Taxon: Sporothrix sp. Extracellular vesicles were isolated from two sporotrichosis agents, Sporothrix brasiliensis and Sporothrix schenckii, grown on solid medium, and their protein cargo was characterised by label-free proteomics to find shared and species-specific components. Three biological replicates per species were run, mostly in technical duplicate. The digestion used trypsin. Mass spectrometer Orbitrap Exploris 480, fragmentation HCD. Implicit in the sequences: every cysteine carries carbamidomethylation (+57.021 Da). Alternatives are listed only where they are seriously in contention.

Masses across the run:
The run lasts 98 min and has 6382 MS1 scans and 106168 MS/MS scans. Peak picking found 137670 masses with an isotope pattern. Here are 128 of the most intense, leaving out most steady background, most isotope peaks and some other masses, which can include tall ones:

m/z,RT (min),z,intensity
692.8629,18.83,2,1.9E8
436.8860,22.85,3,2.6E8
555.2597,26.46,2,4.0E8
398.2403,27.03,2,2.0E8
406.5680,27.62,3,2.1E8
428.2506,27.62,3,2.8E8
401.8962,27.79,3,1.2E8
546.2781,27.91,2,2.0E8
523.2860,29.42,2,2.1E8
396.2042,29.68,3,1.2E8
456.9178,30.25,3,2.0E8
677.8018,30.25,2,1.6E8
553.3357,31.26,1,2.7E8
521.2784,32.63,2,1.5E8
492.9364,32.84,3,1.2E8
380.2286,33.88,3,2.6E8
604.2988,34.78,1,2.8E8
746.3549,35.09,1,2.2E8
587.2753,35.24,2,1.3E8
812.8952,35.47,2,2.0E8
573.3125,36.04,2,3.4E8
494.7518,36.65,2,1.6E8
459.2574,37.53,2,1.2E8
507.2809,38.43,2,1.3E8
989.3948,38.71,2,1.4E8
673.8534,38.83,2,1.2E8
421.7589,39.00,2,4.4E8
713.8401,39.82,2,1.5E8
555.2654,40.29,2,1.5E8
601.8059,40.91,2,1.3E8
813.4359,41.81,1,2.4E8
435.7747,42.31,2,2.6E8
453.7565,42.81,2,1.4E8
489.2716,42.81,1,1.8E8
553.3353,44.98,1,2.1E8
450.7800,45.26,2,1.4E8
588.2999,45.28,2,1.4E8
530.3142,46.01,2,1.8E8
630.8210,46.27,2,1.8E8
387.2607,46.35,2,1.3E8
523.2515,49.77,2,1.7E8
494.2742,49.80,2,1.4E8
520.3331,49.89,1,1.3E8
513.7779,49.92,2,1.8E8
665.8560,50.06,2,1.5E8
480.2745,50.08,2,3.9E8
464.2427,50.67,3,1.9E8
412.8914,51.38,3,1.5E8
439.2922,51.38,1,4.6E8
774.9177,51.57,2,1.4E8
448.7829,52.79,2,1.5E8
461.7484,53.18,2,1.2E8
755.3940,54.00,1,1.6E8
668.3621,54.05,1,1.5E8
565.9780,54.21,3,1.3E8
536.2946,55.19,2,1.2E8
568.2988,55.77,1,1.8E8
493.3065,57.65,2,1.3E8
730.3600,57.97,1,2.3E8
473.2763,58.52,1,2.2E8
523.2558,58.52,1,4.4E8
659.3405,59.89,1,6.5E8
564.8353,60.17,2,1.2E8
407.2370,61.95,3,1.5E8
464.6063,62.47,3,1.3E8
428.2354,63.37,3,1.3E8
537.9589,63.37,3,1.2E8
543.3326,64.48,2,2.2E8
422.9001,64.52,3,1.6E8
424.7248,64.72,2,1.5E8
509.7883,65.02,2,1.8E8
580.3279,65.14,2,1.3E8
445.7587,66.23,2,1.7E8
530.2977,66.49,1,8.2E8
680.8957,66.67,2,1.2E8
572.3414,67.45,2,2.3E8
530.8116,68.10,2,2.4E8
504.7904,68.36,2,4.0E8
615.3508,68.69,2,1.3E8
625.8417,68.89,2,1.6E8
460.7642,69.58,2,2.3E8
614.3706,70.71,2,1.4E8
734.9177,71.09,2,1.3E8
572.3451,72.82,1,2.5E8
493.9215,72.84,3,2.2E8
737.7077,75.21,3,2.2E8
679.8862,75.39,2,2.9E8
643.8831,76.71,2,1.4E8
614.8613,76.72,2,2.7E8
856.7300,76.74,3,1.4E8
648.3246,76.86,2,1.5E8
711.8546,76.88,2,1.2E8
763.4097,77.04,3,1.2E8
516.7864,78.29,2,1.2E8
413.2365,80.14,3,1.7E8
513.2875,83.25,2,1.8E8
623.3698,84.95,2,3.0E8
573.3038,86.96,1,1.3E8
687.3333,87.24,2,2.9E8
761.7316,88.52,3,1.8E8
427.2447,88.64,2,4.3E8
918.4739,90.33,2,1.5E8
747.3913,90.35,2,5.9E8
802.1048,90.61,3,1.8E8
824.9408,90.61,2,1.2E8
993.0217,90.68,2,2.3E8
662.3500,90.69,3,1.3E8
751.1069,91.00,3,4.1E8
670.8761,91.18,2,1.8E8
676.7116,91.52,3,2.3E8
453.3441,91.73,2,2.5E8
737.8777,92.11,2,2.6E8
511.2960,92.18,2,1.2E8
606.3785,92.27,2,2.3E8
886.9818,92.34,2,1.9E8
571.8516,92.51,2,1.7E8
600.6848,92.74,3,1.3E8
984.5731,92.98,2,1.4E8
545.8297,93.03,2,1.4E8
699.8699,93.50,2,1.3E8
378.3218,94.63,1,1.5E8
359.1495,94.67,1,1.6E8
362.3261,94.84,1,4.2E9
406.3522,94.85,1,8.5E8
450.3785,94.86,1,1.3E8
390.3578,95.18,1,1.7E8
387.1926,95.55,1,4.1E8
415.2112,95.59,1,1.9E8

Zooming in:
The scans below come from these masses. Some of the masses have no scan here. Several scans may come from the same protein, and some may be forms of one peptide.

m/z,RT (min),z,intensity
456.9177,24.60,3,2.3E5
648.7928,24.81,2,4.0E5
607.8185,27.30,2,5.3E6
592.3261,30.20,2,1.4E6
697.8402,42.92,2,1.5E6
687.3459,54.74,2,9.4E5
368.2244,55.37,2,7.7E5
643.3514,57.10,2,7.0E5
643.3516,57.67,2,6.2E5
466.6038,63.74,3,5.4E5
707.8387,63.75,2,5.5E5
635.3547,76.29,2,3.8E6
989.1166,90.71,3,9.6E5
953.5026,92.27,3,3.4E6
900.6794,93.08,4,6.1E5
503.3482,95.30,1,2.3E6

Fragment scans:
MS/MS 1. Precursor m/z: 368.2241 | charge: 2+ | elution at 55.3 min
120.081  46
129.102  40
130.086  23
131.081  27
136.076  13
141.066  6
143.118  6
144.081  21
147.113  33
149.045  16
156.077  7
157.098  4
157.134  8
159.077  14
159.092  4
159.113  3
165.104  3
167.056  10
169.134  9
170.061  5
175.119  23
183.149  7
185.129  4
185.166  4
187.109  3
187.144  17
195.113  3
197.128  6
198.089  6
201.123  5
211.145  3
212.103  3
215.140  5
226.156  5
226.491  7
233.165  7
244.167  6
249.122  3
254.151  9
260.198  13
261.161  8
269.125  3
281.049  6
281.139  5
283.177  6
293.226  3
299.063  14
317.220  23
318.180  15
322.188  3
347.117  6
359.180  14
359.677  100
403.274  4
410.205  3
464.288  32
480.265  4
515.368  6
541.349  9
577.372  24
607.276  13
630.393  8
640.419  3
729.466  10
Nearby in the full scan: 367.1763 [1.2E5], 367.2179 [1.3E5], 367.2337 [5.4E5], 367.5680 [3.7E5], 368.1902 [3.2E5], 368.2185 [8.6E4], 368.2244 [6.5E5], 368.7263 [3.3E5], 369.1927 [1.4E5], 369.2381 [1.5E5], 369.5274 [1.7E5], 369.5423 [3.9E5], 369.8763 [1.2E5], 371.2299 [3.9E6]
Candidate: GTLFGIK
Reliability: high
Matched peaks:
y1+ 147.113
y2+ 260.198
y3+ 317.220
y4+ 464.288
y5+ 577.372
b2+ 159.077
y1-H2O+ 129.102
y1-NH3+ 130.086
b2-H2O+ 141.066
b3-H2O+ 254.151
a2+ 131.081
a3+ 244.167
int(LFG) 318.180
imm. F 120.081

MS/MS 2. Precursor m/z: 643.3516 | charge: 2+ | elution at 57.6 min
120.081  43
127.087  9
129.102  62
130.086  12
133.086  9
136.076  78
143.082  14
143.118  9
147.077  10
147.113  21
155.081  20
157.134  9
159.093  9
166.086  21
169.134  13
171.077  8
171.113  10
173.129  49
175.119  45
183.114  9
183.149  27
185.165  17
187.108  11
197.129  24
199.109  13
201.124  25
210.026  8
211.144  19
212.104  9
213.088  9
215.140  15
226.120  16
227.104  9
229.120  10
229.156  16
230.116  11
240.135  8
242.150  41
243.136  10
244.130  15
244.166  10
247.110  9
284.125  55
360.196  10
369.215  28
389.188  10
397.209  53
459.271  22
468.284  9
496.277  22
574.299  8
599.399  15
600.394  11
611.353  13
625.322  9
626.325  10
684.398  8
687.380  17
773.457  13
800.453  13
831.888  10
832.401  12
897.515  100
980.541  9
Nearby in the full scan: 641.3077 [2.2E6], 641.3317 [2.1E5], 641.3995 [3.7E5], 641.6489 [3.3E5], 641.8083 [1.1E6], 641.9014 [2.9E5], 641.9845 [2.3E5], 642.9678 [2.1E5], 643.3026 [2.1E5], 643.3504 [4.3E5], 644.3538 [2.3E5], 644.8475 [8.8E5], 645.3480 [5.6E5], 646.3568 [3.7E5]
Candidate: AAVM[+15.9949]PLLDVGQR
Reliability: high
Matched peaks:
y1+ 175.119
y3+ 360.196
y4+ 459.271
y5+ 574.299
y6+ 687.380
y7+ 800.453
y8+ 897.515
b2+ 143.082
b3+ 242.150
b4+ 389.188
precursor-CH4SO++ 611.353

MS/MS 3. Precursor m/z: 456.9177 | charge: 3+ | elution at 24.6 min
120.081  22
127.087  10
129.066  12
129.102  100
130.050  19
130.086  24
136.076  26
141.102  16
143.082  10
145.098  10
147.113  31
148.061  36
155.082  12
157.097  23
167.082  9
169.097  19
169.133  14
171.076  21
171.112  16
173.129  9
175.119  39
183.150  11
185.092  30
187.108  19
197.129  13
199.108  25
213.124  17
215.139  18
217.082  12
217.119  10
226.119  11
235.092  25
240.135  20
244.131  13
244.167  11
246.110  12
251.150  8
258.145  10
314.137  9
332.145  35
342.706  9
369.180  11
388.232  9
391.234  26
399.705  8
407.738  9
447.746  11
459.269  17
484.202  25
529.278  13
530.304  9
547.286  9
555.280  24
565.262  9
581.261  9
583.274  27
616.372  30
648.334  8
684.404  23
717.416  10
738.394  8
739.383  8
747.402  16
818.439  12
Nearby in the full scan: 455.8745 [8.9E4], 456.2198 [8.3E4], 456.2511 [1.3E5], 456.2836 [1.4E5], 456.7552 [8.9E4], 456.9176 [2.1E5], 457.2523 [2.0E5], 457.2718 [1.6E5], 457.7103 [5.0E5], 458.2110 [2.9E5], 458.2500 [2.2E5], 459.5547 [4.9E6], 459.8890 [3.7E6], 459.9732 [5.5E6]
Candidate: PSRPSAAATAAAAAR
Reliability: fairly high
Matched peaks:
y1+ 175.119
y4+ 388.232
y5+ 459.269
y6+ 530.304
b2+ 185.092
b8+ 738.394
b2-H2O+ 167.082
a2+ 157.097

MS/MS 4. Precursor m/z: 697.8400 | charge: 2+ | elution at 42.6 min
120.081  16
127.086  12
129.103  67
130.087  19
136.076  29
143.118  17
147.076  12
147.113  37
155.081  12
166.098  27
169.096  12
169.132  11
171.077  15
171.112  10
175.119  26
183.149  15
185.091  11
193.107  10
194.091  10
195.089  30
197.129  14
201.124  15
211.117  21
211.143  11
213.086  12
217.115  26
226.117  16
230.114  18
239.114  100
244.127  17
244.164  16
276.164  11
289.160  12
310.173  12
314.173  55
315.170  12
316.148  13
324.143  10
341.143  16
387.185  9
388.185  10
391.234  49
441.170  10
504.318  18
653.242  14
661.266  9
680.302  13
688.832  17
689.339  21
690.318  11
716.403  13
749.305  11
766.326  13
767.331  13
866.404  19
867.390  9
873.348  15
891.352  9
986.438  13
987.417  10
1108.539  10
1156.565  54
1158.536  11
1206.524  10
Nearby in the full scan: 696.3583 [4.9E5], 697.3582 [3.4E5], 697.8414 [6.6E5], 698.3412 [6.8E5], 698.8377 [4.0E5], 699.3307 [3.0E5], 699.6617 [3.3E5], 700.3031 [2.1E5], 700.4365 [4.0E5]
Candidate: HTPDNNPDIPFK
Reliability: fairly high
Matched peaks:
y1+ 147.113
y3+ 391.234
y4+ 504.318
y6+ 716.403
y10+ 1156.565
b2+ 239.114
b8+ 891.352
y1-H2O+ 129.103
y1-NH3+ 130.087
b6-H2O+ 661.266
b8-H2O+ 873.348
b9-H2O+ 986.438
b9-NH3+ 987.417
a2+ 211.117
precursor-H2O++ 688.832
int(PDNN) 441.170
imm. F 120.081
precursor-H2O++ iso1 689.339

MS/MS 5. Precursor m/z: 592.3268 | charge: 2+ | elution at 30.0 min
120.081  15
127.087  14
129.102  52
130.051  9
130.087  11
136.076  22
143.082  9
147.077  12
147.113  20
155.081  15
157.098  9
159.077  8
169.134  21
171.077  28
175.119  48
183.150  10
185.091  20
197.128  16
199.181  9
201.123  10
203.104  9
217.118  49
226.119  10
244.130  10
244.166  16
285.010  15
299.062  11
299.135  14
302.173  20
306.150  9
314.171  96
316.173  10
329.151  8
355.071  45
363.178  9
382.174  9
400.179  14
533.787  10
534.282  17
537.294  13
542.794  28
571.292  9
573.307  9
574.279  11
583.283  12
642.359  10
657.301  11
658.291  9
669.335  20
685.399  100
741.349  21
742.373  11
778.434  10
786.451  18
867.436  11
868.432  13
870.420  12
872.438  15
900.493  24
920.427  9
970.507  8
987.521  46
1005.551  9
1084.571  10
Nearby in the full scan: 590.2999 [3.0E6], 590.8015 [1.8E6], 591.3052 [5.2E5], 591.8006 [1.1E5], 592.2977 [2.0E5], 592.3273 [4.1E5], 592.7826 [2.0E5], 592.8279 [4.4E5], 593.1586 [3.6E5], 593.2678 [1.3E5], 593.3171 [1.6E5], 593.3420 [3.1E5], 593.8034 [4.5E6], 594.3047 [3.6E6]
Candidate: VPSNTPAAISAR
Reliability: high
Matched peaks:
y1+ 175.119
y7+ 685.399
y8+ 786.451
y9+ 900.493
y10+ 987.521
y11+ 1084.571
y11++ 542.794
b2+ 197.128
y10-NH3+ 970.507
y11-H2O++ 533.787
y11-NH3++ 534.282
a2+ 169.134
int(PSN) 299.135

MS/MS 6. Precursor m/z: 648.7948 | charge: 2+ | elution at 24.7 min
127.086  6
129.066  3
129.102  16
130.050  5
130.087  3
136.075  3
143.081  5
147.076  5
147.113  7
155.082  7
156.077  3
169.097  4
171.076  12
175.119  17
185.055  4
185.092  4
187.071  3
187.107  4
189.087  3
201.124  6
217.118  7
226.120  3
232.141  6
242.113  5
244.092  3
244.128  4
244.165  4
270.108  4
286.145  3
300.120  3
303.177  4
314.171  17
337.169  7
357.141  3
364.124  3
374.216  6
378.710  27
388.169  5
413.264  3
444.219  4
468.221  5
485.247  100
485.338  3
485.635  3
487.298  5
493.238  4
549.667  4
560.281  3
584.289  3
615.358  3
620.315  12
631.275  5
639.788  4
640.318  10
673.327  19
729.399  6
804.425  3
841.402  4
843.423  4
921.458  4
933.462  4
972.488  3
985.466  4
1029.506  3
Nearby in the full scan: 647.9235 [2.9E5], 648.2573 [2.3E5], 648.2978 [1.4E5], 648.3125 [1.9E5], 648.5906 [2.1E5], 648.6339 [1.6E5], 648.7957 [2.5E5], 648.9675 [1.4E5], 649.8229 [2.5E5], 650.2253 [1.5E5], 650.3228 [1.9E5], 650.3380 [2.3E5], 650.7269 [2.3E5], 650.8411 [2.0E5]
Candidate: [-17.0265]-QDHELETSAQR
Reliability: high
Matched peaks:
y1+ 175.119
y2+ 303.177
y3+ 374.216
y7+ 804.425
y8+ 933.462
b3+ 364.124
y2-NH3+ 286.145
y4-NH3+ 444.219
y6-H2O+ 673.327
y6-H2O++ 337.169
precursor-H2O++ 639.788

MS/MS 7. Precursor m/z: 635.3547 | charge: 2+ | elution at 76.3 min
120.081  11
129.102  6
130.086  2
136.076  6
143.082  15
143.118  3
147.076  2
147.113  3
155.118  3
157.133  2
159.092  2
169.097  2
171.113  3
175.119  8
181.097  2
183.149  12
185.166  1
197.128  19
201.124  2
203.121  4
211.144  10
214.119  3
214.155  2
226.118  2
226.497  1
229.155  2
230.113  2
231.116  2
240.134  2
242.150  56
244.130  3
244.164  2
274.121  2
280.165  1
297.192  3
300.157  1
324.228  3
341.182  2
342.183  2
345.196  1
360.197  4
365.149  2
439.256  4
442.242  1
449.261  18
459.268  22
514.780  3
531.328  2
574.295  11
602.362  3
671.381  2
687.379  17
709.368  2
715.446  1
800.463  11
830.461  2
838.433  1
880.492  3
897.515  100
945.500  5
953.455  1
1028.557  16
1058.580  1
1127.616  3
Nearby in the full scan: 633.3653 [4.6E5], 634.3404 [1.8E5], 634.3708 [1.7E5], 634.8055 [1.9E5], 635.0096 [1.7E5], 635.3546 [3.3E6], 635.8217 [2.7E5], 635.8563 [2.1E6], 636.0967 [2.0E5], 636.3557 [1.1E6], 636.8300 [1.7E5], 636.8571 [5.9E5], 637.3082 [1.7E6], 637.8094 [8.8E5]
Against scan 2, this peptide measures about 15.99 Da lighter. The peaks in common include scan 2's b3+, y1+, y3+, y4+, y5+, y6+, y7+ and y8+.
Candidate: AAVMPLLDVGQR
Reliability: high
Matched peaks:
y1+ 175.119
y3+ 360.197
y4+ 459.268
y5+ 574.295
y6+ 687.379
y7+ 800.463
y8+ 897.515
y8++ 449.261
y9+ 1028.557
y9++ 514.780
y10+ 1127.616
b2+ 143.082
b3+ 242.150
y4-NH3+ 442.242
y8-NH3+ 880.492
a3+ 214.155
int(AV-CO) 143.118
int(AV) 171.113
int(PL-CO) 183.149
int(VM-CO) 203.121
int(PL) 211.144
int(VM) 231.116
int(PLL) 324.228
int(MPL) 342.183
int(PLLD) 439.256

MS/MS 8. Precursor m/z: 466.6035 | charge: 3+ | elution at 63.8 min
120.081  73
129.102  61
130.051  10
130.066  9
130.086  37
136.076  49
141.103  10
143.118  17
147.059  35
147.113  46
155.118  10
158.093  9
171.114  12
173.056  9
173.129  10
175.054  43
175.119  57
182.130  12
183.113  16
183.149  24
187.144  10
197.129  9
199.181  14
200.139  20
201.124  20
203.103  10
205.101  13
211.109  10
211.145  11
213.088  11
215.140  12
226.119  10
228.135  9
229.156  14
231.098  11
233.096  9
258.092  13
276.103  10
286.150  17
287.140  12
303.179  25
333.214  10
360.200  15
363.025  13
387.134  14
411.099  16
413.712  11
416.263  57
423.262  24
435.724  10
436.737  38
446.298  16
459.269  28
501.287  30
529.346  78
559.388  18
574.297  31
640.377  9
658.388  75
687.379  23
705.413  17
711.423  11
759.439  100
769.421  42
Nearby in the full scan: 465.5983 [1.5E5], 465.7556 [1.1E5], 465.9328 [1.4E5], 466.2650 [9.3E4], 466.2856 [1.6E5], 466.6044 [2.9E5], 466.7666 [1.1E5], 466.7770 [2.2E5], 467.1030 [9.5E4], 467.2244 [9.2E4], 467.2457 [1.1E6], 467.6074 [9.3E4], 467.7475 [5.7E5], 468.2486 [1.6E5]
Relative to scan 7, this peptide measures about 128.09 Da heavier. Shared peaks include scan 7's y1+, y3+, y4+, y5+ and y6+.
Candidate: KAAVMPLLDVGQR
Reliability: high
Matched peaks:
y1+ 175.119
y2+ 303.179
y3+ 360.200
y4+ 459.269
y5+ 574.297
y6+ 687.379
b2+ 200.139
b5+ 501.287
b7+ 711.423
y1-NH3+ 158.093
y2-NH3+ 286.150
b2-H2O+ 182.130
b2-NH3+ 183.113

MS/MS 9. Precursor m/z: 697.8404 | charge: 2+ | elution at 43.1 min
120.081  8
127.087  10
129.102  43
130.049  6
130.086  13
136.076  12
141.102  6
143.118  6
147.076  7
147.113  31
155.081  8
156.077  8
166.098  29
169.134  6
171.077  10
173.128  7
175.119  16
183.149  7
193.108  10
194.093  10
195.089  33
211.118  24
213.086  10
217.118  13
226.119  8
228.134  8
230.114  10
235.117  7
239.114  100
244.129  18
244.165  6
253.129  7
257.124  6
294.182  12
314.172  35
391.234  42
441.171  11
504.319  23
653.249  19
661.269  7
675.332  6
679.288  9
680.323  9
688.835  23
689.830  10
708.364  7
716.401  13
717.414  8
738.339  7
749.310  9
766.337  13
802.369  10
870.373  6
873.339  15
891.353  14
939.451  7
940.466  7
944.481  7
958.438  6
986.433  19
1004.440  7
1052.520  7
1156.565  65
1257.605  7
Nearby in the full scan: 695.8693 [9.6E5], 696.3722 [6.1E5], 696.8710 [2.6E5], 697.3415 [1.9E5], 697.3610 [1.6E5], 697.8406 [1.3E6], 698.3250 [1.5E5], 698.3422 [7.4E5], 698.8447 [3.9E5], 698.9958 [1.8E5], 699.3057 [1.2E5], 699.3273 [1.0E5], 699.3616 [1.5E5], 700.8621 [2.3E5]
Same precursor as scan 4. The peaks in common include that scan's b2+, b8+, y1+, y3+, y4+, y6+ and y10+.
Candidate: HTPDNNPDIPFK
Reliability: high
Matched peaks:
y1+ 147.113
y2+ 294.182
y3+ 391.234
y4+ 504.319
y6+ 716.401
y8+ 944.481
y10+ 1156.565
y11+ 1257.605
b2+ 239.114
b6+ 679.288
b8+ 891.353
b9+ 1004.440
y1-H2O+ 129.102
y1-NH3+ 130.086
b6-H2O+ 661.269
b8-H2O+ 873.339
b9-H2O+ 986.433
a2+ 211.118
precursor-H2O++ 688.835
int(PD) 213.086
int(PDNN) 441.171
int(PDNNPD) 653.249
imm. F 120.081

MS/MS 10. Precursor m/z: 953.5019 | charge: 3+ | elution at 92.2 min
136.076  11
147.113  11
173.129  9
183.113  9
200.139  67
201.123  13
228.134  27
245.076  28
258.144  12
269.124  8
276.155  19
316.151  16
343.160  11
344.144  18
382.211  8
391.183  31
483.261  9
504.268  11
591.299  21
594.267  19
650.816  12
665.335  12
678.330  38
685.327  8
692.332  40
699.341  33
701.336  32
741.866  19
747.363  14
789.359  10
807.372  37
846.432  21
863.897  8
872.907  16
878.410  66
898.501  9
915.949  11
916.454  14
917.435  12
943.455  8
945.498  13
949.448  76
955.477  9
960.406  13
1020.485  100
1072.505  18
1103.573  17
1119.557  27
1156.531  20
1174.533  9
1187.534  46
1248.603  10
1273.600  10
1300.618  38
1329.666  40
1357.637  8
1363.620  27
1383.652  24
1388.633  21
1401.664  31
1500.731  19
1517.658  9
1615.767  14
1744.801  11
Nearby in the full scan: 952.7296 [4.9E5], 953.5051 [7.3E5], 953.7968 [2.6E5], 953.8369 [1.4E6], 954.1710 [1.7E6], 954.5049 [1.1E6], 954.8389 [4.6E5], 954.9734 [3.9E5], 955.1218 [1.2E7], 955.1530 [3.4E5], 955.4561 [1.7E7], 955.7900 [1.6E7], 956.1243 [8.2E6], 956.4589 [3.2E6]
Candidate: no reliable match

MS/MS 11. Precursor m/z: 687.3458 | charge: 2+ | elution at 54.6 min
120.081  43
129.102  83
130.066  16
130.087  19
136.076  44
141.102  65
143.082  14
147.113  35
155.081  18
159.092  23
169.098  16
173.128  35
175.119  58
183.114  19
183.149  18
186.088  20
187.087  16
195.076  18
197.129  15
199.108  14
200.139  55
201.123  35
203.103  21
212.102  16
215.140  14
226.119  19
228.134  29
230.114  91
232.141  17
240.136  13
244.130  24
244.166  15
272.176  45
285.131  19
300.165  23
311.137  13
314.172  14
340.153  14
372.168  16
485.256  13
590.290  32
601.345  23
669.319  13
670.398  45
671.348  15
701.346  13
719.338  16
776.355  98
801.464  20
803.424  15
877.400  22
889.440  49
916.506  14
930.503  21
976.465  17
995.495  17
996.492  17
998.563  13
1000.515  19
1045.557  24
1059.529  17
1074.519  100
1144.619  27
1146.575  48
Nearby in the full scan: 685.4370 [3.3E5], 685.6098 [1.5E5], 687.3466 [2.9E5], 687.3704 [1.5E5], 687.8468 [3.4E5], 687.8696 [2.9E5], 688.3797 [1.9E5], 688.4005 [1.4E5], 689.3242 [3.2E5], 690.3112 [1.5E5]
Candidate: LWGQIGQ[+0.9840]GTAEGR
Reliability: high
Matched peaks:
y1+ 175.119
y2+ 232.141
y6+ 590.290
y7+ 719.338
y8+ 776.355
y9+ 889.440
y11+ 1074.519
b4+ 485.256
b10-H2O+ 995.495
a2+ 272.176
int(GTA-H2O) 212.102
int(GTA) 230.114
int(WGQ) 372.168
imm. W 159.092
b10-H2O+ iso1 996.492

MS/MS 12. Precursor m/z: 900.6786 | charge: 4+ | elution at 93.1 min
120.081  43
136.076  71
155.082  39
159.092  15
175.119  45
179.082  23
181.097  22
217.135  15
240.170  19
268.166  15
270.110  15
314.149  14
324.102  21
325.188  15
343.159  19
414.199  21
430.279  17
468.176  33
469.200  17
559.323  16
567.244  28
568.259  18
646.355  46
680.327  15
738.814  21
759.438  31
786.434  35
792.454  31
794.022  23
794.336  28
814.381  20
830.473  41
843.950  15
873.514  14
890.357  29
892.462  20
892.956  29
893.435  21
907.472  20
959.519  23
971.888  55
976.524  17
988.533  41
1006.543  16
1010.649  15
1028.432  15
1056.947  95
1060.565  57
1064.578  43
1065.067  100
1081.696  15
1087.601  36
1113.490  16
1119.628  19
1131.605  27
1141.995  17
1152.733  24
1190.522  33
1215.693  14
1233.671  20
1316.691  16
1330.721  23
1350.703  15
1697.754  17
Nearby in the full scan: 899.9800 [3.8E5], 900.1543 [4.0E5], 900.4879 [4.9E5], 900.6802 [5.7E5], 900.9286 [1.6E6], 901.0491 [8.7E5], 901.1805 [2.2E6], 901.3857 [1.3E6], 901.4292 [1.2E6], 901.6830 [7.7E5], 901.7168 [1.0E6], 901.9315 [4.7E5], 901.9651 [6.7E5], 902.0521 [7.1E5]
Candidate: YCFADRPGLGWSDTAPSPFSAGQATEALSEALAR
Reliability: fairly high
Matched peaks:
y1+ 175.119
y4+ 430.279
y5+ 559.323
y6+ 646.355
y7+ 759.438
y8+ 830.473
y9+ 959.519
y10+ 1060.565
y11+ 1131.605
y13+ 1316.691
b2+ 324.102
b15+ 1697.754
int(PGL) 268.166
int(PGLG) 325.188
imm. F 120.081
imm. Y 136.076
imm. W 159.092

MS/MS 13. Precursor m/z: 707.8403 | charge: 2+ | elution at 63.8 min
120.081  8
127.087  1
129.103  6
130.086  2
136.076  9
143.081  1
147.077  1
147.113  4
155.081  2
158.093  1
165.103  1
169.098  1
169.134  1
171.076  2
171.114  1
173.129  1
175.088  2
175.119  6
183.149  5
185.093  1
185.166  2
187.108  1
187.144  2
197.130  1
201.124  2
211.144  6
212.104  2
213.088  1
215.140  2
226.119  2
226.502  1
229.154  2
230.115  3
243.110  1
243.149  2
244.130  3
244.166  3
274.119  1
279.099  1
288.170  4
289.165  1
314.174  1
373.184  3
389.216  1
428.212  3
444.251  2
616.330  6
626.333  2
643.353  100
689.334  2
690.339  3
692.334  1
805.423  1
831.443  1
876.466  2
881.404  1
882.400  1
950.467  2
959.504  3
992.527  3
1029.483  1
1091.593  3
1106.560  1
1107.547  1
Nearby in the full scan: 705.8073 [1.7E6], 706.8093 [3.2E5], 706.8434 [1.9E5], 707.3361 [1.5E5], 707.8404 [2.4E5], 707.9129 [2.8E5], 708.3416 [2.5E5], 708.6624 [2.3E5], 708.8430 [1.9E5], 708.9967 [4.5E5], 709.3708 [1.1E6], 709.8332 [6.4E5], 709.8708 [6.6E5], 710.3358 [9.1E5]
Candidate: YDLM[+15.9949]AATMLGQGK
Reliability: medium
Other candidates: YDIM[+15.9949]AATMLGQGK - very low
I/L variants: identical fragment masses.
Matched peaks, taking the likeliest candidate:
y1+ 147.113
y4+ 389.216
y8+ 805.423
y9+ 876.466
b2+ 279.099
y1-H2O+ 129.103
y1-NH3+ 130.086
y2-NH3+ 187.108
y10-CH4SO+ 959.504
imm. Y 136.076

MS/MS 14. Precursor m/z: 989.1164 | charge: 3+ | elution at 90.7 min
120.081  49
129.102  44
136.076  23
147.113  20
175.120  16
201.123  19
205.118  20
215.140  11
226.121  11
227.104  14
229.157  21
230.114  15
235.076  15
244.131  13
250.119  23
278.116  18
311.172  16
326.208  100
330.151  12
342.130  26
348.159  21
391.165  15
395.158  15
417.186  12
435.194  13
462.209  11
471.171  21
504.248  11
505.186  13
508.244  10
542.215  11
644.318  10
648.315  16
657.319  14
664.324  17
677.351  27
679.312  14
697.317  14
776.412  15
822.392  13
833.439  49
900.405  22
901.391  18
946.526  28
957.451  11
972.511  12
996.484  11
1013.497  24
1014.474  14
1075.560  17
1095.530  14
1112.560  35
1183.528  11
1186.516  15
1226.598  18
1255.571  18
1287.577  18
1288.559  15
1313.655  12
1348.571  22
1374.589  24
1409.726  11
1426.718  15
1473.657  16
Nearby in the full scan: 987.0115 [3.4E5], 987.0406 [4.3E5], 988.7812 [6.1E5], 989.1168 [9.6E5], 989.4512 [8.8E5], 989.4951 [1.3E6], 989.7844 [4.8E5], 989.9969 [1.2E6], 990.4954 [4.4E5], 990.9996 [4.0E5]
Candidate: QPDALGDPYEDFPEDEAEIGVSATEAAK with an M+1 precursor
Reliability: fairly high
Matched peaks:
y1+ 147.113
y7+ 677.351
y8+ 776.412
y9+ 833.439
y10+ 946.526
y11+ 1075.560
b2+ 226.121
b7+ 697.317
b12+ 1348.571
y1-H2O+ 129.102
y2-NH3+ 201.123
y22-NH3++ 1183.528
b4-NH3+ 395.158
b5-NH3+ 508.244
b7-H2O+ 679.312
int(GVS) 244.131
int(PED) 342.130
int(PEDE) 471.171
int(PEDEA) 542.215
imm. F 120.081
imm. Y 136.076

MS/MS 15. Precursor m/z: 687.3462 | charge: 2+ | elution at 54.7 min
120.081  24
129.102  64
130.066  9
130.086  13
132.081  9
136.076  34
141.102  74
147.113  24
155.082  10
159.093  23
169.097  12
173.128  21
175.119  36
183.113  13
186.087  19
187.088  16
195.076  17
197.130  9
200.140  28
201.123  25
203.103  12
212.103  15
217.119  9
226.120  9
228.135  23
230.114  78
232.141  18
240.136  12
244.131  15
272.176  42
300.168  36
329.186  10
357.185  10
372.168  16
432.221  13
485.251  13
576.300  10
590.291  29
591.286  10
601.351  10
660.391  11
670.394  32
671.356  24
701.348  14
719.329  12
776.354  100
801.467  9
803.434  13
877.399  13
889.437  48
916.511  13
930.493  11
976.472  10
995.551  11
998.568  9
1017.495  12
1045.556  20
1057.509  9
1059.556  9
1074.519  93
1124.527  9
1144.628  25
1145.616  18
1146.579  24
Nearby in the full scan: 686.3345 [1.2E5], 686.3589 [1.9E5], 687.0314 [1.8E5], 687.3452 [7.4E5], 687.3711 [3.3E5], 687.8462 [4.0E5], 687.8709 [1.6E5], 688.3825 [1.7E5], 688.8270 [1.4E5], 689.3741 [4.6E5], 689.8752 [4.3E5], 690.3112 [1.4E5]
The same precursor as scan 11 and at about the same time. The peaks in common include scan 11's b4+, y1+, y2+, y6+, y7+, y8+, y9+ and y11+.
Candidate: LWGQIGQ[+0.9840]GTAEGR
Reliability: high
Matched peaks:
y1+ 175.119
y2+ 232.141
y4+ 432.221
y6+ 590.291
y7+ 719.329
y8+ 776.354
y9+ 889.437
y10+ 1017.495
y11+ 1074.519
b2+ 300.168
b4+ 485.251
a2+ 272.176
int(GTA-H2O) 212.103
int(GTA) 230.114
int(WGQ) 372.168
imm. W 159.093

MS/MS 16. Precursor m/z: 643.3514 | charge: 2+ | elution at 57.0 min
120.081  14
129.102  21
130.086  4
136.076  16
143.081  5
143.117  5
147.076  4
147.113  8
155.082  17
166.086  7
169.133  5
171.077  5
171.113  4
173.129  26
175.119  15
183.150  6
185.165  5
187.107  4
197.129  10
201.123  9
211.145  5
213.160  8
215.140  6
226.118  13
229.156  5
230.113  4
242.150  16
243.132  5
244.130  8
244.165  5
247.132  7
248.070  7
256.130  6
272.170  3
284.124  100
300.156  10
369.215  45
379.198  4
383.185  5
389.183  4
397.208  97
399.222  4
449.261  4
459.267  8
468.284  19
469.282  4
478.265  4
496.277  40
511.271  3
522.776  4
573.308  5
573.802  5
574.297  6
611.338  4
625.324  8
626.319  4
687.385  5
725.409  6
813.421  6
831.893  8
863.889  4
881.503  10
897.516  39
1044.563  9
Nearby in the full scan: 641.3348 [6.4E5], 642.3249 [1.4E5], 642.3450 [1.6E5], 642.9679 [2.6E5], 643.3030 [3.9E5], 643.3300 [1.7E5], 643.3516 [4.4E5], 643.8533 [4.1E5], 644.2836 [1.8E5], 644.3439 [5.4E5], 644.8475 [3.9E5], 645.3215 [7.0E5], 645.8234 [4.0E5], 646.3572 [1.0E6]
Same precursor as scan 2. The peaks in common include scan 2's b2+, b3+, b4+, y1+, y4+, y5+, y6+ and y8+.
Candidate: AAVM[+15.9949]PLLDVGQR
Reliability: high
Matched peaks:
y1+ 175.119
y4+ 459.267
y5+ 574.297
y6+ 687.385
y8+ 897.516
y8++ 449.261
y9++ 522.776
b2+ 143.081
b3+ 242.150
b4+ 389.183

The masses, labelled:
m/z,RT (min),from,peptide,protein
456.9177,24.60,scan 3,PSRPSAAATAAAAAR,Ino eighty subunit 1 (A0ABP0D255)
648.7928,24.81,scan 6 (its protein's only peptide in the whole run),[-17.0265]-QDHELETSAQR,SHE9 (rests on one peptide)
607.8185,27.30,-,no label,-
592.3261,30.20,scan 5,VPSNTPAAISAR,Ino eighty subunit 1 (A0ABP0D255)
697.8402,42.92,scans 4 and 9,HTPDNNPDIPFK,a variant or close relative of NUO24
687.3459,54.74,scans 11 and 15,LWGQIGQ[+0.9840]GTAEGR,PUT2
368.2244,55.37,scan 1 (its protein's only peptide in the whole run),GTLFGIK,TIM21 (rests on one peptide)
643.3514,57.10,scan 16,AAVM[+15.9949]PLLDVGQR,NUO24
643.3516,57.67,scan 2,AAVM[+15.9949]PLLDVGQR,NUO24
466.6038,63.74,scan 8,KAAVMPLLDVGQR,NUO24
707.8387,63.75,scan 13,YDLM[+15.9949]AATMLGQGK (I or L uncertain),PUT2
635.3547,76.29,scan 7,AAVMPLLDVGQR,NUO24
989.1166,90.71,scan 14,QPDALGDPYEDFPEDEAEIGVSATEAAK with an M+1 precursor,CYP41
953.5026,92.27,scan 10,no label,-
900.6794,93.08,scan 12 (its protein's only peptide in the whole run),YCFADRPGLGWSDTAPSPFSAGQATEALSEALAR,Mitochondrial integral membrane protein (A0ABP0D4L7) (rests on one peptide)
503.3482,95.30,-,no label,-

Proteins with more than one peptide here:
- Scans 2, 4, 7, 8, 9 and 16: 3 peptides of NADH:ubiquinone oxidoreductase 24 (NUO24, A0ABP0BZN4, Sporothrix eucalyptigena) or of its close relatives.
- Scans 3 and 5: 2 peptides of Ino eighty subunit 1 (SEUCBS140593_010745, A0ABP0D255, Sporothrix eucalyptigena). These scans cover residues 398-412 and 761-772 of its 898 residues.
- Scans 11, 13 and 15: 2 peptides of Multifunctional fusion protein (PUT2, A0ABP0DF13, Sporothrix epigloea). These scans cover residues 171-183 and 325-337 of its 601 residues.